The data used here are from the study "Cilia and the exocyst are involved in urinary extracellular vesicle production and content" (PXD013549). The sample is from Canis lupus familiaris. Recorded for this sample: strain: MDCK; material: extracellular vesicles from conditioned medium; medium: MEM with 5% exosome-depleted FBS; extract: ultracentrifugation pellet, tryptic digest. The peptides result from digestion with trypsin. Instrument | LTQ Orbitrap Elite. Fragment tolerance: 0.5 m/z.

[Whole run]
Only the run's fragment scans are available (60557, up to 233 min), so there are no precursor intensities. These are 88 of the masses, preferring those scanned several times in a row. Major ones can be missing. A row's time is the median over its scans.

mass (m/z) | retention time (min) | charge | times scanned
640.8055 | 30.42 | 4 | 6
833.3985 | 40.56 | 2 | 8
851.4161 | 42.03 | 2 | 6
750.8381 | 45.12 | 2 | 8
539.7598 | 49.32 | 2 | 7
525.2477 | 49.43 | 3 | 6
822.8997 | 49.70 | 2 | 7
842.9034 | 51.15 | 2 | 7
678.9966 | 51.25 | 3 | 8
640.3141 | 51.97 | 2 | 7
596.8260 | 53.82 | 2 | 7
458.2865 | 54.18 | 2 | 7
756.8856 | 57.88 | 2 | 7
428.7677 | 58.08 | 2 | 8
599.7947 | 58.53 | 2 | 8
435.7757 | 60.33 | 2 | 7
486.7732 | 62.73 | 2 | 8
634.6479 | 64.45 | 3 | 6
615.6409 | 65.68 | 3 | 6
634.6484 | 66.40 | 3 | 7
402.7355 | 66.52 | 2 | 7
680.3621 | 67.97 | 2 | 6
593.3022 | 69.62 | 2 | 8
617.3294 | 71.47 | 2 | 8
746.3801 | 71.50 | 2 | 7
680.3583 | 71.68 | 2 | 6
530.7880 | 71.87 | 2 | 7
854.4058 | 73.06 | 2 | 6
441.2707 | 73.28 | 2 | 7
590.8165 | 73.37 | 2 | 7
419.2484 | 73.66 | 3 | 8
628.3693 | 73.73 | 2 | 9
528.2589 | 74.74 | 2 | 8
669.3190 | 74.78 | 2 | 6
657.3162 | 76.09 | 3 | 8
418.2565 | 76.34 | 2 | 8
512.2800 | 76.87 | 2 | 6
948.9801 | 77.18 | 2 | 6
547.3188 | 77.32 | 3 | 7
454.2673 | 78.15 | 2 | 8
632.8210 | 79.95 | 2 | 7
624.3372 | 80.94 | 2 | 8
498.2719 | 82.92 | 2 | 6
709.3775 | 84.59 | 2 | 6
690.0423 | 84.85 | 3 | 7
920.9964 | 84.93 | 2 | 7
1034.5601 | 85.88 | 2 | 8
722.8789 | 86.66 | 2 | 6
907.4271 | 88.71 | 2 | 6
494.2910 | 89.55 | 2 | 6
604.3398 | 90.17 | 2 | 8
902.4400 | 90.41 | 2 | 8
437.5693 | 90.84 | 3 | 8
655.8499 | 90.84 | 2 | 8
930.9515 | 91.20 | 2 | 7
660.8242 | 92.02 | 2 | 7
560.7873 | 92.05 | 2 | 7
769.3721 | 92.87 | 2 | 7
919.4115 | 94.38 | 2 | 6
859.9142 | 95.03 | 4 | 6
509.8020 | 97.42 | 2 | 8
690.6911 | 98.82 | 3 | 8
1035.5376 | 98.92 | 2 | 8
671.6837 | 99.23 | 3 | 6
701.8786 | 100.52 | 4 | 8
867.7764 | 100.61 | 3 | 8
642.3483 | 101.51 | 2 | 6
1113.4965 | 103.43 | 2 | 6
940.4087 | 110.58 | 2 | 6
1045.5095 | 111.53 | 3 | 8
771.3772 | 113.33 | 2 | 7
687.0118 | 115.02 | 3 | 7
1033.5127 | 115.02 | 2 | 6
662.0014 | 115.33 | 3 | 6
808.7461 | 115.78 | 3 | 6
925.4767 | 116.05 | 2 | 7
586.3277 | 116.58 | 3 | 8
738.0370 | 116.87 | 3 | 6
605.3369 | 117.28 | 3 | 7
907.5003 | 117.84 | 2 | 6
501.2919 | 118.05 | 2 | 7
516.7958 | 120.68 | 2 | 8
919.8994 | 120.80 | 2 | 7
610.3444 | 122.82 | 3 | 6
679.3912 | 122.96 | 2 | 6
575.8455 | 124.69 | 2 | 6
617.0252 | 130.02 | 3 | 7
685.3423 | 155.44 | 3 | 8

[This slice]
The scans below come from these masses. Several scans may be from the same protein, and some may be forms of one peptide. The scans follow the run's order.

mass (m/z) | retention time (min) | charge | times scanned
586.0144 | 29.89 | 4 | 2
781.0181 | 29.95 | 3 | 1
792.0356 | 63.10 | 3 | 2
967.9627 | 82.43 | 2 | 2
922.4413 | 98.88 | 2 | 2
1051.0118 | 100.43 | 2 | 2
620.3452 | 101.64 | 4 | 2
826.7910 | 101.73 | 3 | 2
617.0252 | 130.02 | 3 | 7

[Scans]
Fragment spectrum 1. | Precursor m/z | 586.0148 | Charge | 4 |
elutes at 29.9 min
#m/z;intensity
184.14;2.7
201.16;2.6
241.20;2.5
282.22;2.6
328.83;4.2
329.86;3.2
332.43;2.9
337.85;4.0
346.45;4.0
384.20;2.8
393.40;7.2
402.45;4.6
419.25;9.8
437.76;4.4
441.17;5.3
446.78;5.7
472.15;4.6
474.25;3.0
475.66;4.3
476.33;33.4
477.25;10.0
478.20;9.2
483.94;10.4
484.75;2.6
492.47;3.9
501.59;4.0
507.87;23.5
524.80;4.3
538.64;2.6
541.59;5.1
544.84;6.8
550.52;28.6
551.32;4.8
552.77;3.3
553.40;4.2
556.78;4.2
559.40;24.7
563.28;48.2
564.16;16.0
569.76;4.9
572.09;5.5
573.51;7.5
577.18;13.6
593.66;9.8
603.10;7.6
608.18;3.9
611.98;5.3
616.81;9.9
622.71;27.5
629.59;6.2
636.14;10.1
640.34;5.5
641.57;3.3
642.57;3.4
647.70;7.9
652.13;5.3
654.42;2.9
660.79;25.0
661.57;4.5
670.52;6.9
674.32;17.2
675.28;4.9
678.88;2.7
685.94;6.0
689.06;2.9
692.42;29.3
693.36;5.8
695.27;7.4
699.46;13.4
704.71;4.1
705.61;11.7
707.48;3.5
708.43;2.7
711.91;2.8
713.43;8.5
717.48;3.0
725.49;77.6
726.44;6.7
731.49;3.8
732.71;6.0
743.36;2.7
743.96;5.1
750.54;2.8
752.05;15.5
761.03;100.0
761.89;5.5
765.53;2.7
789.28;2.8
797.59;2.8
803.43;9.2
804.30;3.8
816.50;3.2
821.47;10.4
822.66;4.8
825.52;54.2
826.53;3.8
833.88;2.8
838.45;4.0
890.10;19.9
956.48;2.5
Candidate peptides:
1. LNPHRENDGASEEAEESGSQGK: near certain, 99%
Source protein: Protein phosphatase 1B (PPM1B, A0A8C0N3R5)
Marked peaks:
y4	419.25
y5	476.33
y6	563.28
y7	692.42
y8	821.47
y20³⁺	705.61
b12²⁺	660.79
b13²⁺	725.49
b13³⁺	483.94
b14²⁺	761.03
b14³⁺	507.87
b15²⁺	825.52
b16²⁺	890.10
b16³⁺	593.66
b17³⁺	622.71
b20³⁺	713.43
y8-H2O	803.43
b14-H2O²⁺	752.05
y14-H2O²⁺ or y7-H2O	674.32
y5 isotope	477.25
y6 isotope	564.16
y7 isotope	693.36
y8-H2O isotope	804.30
y8 isotope	822.66

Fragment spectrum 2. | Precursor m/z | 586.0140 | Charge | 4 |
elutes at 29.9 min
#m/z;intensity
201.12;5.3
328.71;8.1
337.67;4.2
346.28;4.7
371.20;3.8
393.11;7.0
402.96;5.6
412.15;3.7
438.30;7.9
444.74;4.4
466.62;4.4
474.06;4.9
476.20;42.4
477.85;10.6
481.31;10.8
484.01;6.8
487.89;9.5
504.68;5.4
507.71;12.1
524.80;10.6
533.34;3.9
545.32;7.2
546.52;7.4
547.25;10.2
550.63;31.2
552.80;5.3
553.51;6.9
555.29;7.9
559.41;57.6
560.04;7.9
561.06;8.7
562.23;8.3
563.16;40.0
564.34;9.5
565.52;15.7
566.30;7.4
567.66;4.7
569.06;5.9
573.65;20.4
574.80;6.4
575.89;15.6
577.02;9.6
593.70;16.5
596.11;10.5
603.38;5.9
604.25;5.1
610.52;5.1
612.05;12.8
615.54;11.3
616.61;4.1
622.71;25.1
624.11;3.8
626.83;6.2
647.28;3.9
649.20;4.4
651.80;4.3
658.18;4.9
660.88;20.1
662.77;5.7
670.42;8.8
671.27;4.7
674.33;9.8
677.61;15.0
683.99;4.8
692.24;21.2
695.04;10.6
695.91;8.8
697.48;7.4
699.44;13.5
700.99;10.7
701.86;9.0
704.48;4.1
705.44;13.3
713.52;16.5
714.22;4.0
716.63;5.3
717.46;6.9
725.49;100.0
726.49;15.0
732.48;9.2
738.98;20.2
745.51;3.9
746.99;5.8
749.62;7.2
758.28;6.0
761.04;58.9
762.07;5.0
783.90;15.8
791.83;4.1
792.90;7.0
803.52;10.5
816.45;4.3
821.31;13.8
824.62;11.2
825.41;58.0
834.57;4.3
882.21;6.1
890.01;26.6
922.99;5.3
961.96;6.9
The same precursor as scan 1 and at about the same time. Recurring here: that scan's b16³⁺, b17³⁺, b20³⁺, y5, y6, y7, y8 and y20³⁺.
Candidate peptides:
1. LNPHRENDGASEEAEESGSQGK: near certain, 99%
Source protein: Protein phosphatase 1B (PPM1B, A0A8C0N3R5)
Marked peaks:
y5	476.20
y6	563.16
y7	692.24
y8	821.31
y11²⁺	575.89
y20³⁺	705.44
b11²⁺	596.11
b12²⁺	660.88
b13²⁺	725.49
b14²⁺	761.04
b15²⁺	825.41
b15³⁺	550.63
b16²⁺	890.01
b16³⁺	593.70
b17³⁺	622.71
b20³⁺	713.52
y7-H2O or y14-H2O²⁺	674.33
y6 isotope	564.34

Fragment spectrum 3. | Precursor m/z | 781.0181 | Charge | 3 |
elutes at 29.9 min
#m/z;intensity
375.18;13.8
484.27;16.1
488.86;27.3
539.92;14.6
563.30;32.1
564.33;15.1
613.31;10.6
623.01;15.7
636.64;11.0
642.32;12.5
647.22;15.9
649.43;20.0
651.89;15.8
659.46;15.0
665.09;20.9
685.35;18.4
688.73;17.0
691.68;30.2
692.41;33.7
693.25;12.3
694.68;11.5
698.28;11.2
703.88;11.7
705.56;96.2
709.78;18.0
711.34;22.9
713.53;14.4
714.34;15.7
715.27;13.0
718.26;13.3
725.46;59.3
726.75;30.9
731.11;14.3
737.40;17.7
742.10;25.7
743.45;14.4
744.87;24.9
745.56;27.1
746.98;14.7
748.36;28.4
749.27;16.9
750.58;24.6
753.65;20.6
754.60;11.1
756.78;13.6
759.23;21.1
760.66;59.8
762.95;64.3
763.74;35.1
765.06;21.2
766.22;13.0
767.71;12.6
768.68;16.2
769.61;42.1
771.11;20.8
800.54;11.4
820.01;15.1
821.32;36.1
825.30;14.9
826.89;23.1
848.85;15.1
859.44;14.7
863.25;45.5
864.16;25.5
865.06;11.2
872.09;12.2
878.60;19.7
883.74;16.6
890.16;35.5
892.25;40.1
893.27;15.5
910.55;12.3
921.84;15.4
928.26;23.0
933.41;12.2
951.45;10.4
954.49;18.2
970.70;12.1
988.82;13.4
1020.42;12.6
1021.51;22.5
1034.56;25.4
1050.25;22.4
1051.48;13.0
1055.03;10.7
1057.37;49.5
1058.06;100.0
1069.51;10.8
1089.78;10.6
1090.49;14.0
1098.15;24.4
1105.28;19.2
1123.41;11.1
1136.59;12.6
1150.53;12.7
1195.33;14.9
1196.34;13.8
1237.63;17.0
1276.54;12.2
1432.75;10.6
The same neutral mass as scan 1, in a different charge state and at about the same time. Shared peaks include scan 1's b13²⁺, b14²⁺, b15²⁺, b16²⁺, y6, y7, y8 and y20³⁺.
Candidate peptides:
1. LNPHRENDGASEEAEESGSQGK: near certain, 99%
Source protein: Protein phosphatase 1B (PPM1B, A0A8C0N3R5)
Marked peaks:
y6	563.30
y7	692.41
y8	821.32
y9	892.25
y10	1021.51
y11	1150.53
y12	1237.63
y20²⁺	1057.37
y20³⁺	705.56
b8²⁺	488.86
b13²⁺	725.46
b14²⁺	760.66
b15²⁺	825.30
b16²⁺	890.16
b17²⁺	933.41
b20²⁺	1069.51
b21²⁺	1098.15
y6 isotope	564.33
y7 isotope	693.25
y9 isotope	893.27

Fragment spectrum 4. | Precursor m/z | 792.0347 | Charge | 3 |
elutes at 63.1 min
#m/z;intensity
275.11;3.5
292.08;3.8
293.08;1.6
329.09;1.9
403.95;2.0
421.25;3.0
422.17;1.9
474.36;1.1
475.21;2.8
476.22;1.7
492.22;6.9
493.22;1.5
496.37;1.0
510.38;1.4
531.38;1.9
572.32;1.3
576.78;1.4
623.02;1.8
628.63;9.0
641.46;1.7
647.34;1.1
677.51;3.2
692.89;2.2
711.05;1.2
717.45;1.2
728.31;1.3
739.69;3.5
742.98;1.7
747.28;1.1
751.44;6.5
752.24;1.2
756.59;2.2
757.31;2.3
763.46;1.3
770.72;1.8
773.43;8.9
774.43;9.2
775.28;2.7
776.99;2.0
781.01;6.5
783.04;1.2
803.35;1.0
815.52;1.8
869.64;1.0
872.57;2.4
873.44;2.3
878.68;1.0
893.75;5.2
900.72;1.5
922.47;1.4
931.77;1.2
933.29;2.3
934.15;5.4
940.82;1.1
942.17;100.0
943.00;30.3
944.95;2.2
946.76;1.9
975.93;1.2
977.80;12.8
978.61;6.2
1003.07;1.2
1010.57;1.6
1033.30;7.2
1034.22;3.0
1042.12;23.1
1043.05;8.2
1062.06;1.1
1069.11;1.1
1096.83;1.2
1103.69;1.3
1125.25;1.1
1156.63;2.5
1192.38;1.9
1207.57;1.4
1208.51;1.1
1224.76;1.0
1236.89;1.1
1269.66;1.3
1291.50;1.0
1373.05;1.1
Candidate peptides:
1. YQEAPPSVANNTGPHAASC[+57.0215]FGAK: very likely, 90%
Source protein: Catenin delta 1 (CTNND1, A0A8C0MG83)
Marked peaks:
y18²⁺	893.75
y19²⁺	942.17
y19³⁺	628.63
y20²⁺	977.80
y21²⁺	1042.12
b2	292.08
b3	421.25
b4	492.22
b7	773.43
b8	872.57
b4 isotope	493.22

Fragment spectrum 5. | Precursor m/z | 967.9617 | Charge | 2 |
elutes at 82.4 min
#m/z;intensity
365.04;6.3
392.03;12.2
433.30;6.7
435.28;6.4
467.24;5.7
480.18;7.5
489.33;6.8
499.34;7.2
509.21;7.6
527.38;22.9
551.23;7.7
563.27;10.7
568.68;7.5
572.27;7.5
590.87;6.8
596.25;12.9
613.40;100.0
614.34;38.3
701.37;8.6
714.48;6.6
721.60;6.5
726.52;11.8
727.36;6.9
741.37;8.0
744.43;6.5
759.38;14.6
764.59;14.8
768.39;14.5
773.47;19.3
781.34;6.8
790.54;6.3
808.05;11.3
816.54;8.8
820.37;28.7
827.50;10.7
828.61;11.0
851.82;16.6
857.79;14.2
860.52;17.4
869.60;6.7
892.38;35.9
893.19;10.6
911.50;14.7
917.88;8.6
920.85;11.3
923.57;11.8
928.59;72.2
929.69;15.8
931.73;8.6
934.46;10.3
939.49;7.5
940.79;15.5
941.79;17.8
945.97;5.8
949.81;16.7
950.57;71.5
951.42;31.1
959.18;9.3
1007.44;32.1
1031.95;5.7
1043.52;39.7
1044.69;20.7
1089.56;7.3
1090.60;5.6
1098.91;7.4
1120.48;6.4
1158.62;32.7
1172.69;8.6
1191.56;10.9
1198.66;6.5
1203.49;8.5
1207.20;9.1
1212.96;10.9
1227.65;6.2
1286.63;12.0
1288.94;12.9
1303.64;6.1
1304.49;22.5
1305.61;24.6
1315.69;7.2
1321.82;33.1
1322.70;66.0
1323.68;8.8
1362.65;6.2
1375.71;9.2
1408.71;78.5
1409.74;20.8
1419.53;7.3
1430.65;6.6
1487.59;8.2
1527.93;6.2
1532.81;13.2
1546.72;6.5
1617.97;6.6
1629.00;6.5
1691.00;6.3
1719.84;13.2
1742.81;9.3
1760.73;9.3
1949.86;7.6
Candidate peptides:
1. SQSSHSYDDTTLPLIDR: near certain, 99%
Source protein: Catenin delta 1 (CTNND1, A0A8C0MG83)
Marked peaks:
y5	613.40
y6	726.52
y7	827.50
y8	928.59
y9	1043.52
y10	1158.62
y11	1321.82
y12	1408.71
y13²⁺	773.47
y15	1719.84
y15²⁺	860.52
b5	527.38
b8	892.38
b9	1007.44
b12	1322.70
b13	1419.53
b14	1532.81
b16	1760.73
y8-NH3	911.50
y11-H2O	1303.64
y13-H2O	1527.93
y13-H2O²⁺	764.59
y14-H2O²⁺	808.05
b5-H2O	509.21
b6-H2O	596.25
b7-H2O	759.38
b11-H2O	1191.56
b12-H2O	1304.49
b12-NH3	1305.61
b16-H2O	1742.81
precursor-H2O²⁺	959.18
y6 isotope	727.36
b8 isotope	893.19
y8 isotope	929.69
y9 isotope	1044.69
b12 isotope	1323.68
y12 isotope	1409.74

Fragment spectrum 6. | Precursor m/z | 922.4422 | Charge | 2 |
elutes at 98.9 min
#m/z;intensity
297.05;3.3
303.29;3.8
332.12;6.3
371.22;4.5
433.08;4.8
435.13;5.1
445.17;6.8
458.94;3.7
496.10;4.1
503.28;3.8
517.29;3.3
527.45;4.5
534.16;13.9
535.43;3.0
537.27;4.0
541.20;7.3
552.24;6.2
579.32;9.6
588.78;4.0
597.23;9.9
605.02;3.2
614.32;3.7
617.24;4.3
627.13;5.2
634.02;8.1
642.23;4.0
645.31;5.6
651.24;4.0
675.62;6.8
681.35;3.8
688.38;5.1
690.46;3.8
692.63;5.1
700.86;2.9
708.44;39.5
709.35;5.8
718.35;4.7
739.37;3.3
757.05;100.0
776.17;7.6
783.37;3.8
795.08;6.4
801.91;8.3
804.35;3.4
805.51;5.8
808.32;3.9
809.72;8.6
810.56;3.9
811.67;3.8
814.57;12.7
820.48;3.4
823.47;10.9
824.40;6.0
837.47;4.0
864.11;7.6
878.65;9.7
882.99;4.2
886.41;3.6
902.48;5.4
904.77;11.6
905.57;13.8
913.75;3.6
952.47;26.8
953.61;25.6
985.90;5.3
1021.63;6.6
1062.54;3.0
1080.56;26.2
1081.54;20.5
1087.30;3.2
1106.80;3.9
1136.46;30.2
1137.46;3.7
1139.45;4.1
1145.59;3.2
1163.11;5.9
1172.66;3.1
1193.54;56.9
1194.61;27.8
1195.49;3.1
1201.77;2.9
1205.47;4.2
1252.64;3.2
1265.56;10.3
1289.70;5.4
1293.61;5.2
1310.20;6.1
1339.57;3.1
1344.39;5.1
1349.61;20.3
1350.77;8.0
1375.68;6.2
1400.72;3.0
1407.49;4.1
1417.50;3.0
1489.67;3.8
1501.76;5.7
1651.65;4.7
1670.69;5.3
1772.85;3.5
Candidate peptides:
1. SEDYGVLKEDEGIAYR: near certain, 99%
Source protein: Peroxiredoxin-2 (PRDX2, A0A8C0NTH2)
Marked peaks:
y5	579.32
y6	708.44
y7	823.47
y8	952.47
y9	1080.56
y10	1193.54
y10²⁺	597.23
y12	1349.61
y13²⁺	757.05
y14²⁺	814.57
b3	332.12
b5	552.24
b6	651.24
b9	1021.63
b10	1136.46
b11	1265.56
y6-H2O	690.46
y9-H2O	1062.54
b5-H2O	534.16
b14-NH3	1489.67
y6 isotope	709.35
y7 isotope	824.40
y9 isotope	1081.54
b10 isotope	1137.46
y10 isotope	1194.61
y12 isotope	1350.77

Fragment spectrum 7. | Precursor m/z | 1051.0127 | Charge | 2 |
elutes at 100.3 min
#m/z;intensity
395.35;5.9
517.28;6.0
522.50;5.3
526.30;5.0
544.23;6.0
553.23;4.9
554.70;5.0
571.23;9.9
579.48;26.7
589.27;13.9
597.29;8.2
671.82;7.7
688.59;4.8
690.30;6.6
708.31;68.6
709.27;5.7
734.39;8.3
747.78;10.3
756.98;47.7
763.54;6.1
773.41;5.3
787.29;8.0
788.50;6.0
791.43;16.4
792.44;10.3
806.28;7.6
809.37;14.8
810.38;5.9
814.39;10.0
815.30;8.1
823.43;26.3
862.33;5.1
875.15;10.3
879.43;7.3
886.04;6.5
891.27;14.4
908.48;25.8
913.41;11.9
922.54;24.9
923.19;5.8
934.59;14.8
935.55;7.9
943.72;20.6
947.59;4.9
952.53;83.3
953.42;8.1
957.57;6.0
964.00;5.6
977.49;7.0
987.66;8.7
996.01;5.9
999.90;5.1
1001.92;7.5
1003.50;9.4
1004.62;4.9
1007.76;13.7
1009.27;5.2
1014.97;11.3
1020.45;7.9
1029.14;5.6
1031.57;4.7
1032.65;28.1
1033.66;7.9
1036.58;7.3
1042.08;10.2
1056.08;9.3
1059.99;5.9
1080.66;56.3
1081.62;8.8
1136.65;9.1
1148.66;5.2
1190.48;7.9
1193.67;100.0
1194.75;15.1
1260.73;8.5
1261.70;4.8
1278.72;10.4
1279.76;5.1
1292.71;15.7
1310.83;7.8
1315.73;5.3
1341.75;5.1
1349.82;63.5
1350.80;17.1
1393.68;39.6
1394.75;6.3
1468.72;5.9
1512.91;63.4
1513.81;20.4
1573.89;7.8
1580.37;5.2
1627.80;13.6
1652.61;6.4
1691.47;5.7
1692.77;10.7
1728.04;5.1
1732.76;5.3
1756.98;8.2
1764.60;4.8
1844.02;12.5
Candidate peptides:
1. [+57.0215]-SLSEDYGVLKEDEGIAYR: toss-up, 45%
Source protein: Peroxiredoxin-2 (PRDX2, A0A8C0NTH2), if the peptide is right
Marked peaks:
y5	579.48
y6	708.31
y7	823.43
y8	952.53
y9	1080.66
y10	1193.67
y10²⁺	597.29
y11	1292.71
y12	1349.82
y13	1512.91
y13²⁺	756.98
y14	1627.80
y14²⁺	814.39
y15	1756.98
y16	1844.02
y16²⁺	922.54
b5	589.27
b7	809.37
b8	908.48
b11	1278.72
b12	1393.68
b15	1692.77
y6-H2O	690.30
b5-H2O	571.23
b6-H2O	734.39
b7-H2O	791.43
b9-H2O	1003.50
b11-H2O	1260.73
precursor-H2O²⁺	1042.08
y6 isotope	709.27
b7-H2O isotope	792.44
b7 isotope	810.38
y8 isotope	953.42
b9-H2O isotope	1004.62
y9 isotope	1081.62
y10 isotope	1194.75
b11 isotope	1279.76
y12 isotope	1350.80
b12 isotope	1394.75
y13 isotope	1513.81

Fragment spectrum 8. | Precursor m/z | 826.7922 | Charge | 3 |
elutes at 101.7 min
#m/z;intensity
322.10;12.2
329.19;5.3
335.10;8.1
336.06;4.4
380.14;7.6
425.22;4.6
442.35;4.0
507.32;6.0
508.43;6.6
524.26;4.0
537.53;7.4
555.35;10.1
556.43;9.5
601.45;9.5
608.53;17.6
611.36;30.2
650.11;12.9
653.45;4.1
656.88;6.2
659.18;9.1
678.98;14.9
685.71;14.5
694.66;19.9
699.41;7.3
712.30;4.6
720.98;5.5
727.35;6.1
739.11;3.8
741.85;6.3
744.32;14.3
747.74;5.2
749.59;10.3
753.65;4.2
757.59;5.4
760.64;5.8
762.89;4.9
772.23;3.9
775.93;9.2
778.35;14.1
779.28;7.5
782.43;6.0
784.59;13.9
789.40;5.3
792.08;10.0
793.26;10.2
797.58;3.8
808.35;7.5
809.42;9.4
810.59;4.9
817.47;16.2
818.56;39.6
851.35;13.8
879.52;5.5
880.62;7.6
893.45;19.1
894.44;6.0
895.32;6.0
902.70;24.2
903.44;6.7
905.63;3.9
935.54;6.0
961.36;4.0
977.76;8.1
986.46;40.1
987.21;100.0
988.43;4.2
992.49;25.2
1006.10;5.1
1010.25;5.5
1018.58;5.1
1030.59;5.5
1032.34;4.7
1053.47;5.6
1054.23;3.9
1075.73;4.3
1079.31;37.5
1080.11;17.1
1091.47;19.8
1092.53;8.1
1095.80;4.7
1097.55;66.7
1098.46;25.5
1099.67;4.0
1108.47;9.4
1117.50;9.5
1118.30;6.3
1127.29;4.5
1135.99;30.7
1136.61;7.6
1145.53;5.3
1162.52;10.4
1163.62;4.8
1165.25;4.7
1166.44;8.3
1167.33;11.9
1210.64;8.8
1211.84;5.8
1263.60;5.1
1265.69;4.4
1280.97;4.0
Candidate peptides:
1. AHIGKPAPPFQATAVVDGAFKEVK: near certain, 99%
Source protein: Peroxiredoxin-2 (PRDX2, A0A8C0NTH2)
Marked peaks:
y7	778.35
y8	893.45
y9	992.49
y10	1091.47
y11	1162.52
y12	1263.60
y17²⁺	902.70
y19²⁺	986.46
y21²⁺	1079.31
y22²⁺	1135.99
b3	322.10
b5	507.32
b12²⁺	608.53
b16²⁺	793.26
b18²⁺	879.52
b22²⁺	1117.50
b23²⁺	1166.44
y11-NH3	1145.53
b16-H2O²⁺	784.59
b14²⁺ or y20-H2O³⁺	694.66
b15²⁺ or a8	744.32
b17²⁺ or b9-H2O	851.35
b22-NH3²⁺ or b22-H2O²⁺	1108.47
y7 isotope	779.28
y8 isotope	894.44
y10 isotope	1092.53
y11 isotope	1163.62

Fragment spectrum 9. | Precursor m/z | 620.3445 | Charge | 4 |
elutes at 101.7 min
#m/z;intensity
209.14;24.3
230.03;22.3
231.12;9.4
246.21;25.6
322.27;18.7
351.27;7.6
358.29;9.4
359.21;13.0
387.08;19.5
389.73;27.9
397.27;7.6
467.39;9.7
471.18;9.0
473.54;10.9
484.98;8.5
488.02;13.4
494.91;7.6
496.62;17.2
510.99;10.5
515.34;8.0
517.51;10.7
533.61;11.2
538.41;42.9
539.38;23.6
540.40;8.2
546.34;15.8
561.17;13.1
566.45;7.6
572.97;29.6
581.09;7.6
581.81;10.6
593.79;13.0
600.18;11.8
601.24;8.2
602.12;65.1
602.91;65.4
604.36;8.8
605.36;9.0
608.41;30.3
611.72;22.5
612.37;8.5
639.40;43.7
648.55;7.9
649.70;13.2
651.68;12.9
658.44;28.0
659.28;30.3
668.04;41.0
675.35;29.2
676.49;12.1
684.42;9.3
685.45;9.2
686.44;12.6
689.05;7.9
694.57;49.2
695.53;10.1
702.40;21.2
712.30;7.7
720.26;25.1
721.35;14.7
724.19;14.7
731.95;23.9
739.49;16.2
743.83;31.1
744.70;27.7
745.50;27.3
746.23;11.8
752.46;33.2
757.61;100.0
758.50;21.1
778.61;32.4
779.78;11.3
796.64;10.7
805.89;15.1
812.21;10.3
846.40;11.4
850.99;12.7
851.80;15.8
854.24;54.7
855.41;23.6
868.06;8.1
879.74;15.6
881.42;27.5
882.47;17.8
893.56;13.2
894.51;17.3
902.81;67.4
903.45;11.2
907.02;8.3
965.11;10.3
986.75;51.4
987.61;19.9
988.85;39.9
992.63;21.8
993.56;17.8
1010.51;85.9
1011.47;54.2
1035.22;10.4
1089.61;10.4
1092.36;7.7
Same neutral mass as scan 8, at another charge and at about the same time. Recurring here: scan 8's b3, b12²⁺, b18²⁺, y7, y8, y9, y17²⁺ and y19²⁺.
Candidate peptides:
1. AHIGKPAPPFQATAVVDGAFKEVK: near certain, 99%
Source protein: Peroxiredoxin-2 (PRDX2, A0A8C0NTH2)
Marked peaks:
y2	246.21
y7	778.61
y8	893.56
y9	992.63
y13²⁺	668.04
y14²⁺	731.95
y16²⁺	854.24
y17²⁺	902.81
y17³⁺	602.12
y19²⁺	986.75
y22³⁺	757.61
b2	209.14
b3	322.27
b6	604.36
b7	675.35
b12²⁺	608.41
b14²⁺	694.57
b15²⁺	743.83
b17²⁺	850.99
b18²⁺	879.74
b20²⁺	988.85
a4	351.27
b7 isotope	676.49
y7 isotope	779.78

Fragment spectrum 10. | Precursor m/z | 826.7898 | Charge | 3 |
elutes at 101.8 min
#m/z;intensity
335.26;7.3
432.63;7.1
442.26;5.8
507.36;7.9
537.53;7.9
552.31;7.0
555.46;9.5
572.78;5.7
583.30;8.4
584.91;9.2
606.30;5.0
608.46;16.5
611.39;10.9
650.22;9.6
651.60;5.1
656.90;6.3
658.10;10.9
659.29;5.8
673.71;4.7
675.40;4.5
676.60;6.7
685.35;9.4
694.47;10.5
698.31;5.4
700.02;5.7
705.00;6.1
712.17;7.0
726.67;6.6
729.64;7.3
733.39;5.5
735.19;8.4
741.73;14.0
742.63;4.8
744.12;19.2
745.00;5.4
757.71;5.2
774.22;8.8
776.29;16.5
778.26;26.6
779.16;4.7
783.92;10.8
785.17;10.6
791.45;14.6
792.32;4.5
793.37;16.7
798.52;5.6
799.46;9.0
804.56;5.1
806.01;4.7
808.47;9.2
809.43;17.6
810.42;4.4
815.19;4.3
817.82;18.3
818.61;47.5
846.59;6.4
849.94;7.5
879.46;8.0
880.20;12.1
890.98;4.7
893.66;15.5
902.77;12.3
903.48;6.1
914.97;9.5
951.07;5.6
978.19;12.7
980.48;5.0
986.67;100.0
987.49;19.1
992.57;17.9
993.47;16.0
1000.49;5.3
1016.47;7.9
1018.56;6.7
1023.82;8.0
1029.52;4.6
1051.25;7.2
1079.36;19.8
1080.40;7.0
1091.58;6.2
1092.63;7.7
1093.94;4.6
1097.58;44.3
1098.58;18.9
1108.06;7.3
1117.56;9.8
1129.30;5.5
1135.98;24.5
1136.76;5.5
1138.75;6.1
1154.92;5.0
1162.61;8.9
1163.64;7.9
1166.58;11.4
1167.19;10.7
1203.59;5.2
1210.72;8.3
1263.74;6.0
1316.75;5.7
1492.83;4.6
The same neutral mass as scan 9, in a different charge state and at about the same time. Recurring here: scan 9's b7, b12²⁺, b14²⁺, b15²⁺, b18²⁺, y9, y17²⁺ and y19²⁺.
Candidate peptides:
1. AHIGKPAPPFQATAVVDGAFKEVK: near certain, 99%
Source protein: Peroxiredoxin-2 (PRDX2, A0A8C0NTH2)
Marked peaks:
y9	992.57
y10	1091.58
y11	1162.61
y12	1263.74
y17²⁺	902.77
y19²⁺	986.67
y21²⁺	1079.36
y22²⁺	1135.98
b5	507.36
b7	675.40
b10	1016.47
b12²⁺	608.46
b13	1316.75
b14²⁺	694.47
b15²⁺	744.12
b16²⁺	793.37
b18²⁺	879.46
b19²⁺	914.97
b22²⁺	1117.56
b23²⁺	1166.58
b14-H2O²⁺	685.35
b15-H2O²⁺	735.19
y5 or b13-H2O²⁺	650.22
b23³⁺ or y7	778.26
y8 or y17-H2O²⁺	893.66
y11 isotope	1163.64

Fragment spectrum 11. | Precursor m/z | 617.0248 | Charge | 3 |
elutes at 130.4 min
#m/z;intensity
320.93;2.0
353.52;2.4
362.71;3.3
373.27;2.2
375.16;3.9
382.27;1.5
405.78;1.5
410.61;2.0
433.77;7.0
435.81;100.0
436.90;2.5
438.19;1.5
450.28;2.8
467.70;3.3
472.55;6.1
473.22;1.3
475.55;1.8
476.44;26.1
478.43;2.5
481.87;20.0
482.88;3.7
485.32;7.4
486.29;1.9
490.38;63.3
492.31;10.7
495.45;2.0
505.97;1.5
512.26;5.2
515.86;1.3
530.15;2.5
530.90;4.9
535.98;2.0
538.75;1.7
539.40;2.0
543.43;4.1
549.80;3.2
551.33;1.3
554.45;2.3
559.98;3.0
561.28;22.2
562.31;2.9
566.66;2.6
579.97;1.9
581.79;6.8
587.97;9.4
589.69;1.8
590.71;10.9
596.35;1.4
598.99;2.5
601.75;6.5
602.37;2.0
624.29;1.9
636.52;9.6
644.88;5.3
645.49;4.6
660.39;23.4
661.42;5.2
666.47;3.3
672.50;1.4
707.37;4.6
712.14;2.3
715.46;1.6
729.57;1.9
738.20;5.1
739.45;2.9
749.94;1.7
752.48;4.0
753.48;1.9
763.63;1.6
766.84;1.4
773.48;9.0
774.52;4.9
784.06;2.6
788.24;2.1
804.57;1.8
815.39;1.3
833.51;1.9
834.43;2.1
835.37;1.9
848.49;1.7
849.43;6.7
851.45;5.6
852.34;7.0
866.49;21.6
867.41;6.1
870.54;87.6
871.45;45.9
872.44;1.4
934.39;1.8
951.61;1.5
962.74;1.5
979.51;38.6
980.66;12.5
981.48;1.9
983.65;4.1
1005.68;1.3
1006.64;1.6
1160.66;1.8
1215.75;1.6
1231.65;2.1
Candidate peptides:
1. KEGGLGPLNIPLVADVTR: near certain, 99%
Source protein: Peroxiredoxin-2 (PRDX2, A0A8C0NTH2)
Marked peaks:
y3	375.16
y5	561.28
y6	660.39
y7	773.48
y8	870.54
y8²⁺	435.81
y9	983.65
y9²⁺	492.31
b5	485.32
b8	752.48
b9	866.49
b9²⁺	433.77
b10	979.51
b13²⁺	644.88
b9-NH3	849.43
y4 or b10²⁺	490.38
b5 isotope	486.29
y5 isotope	562.31
y6 isotope	661.42
b8 isotope	753.48
y7 isotope	774.52
b9 isotope	867.41
y8 isotope	871.45
b10 isotope	980.66

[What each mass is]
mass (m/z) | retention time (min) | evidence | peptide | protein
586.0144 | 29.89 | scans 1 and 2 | LNPHRENDGASEEAEESGSQGK | PPM1B
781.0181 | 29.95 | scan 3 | LNPHRENDGASEEAEESGSQGK | PPM1B
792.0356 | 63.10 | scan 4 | YQEAPPSVANNTGPHAASC[+57.0215]FGAK | CTNND1
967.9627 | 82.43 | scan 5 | SQSSHSYDDTTLPLIDR | CTNND1
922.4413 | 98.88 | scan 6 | SEDYGVLKEDEGIAYR | PRDX2
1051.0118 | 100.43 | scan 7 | [+57.0215]-SLSEDYGVLKEDEGIAYR (only a guess) | PRDX2, if the peptide is right
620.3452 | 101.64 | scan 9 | AHIGKPAPPFQATAVVDGAFKEVK | PRDX2
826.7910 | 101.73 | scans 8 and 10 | AHIGKPAPPFQATAVVDGAFKEVK | PRDX2
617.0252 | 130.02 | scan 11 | KEGGLGPLNIPLVADVTR | PRDX2

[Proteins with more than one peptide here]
- Scans 4 and 5: 2 peptides of Catenin delta 1 (CTNND1, A0A8C0MG83). These scans cover residues 600-622 and 859-875 of its 989 residues.
- Scans 6, 8, 9, 10 and 11: 3 peptides of Peroxiredoxin-2 (PRDX2, A0A8C0NTH2). These scans cover residues 42-65, 128-145 and 148-163 of its 234 residues. Scan 7 may belong here too.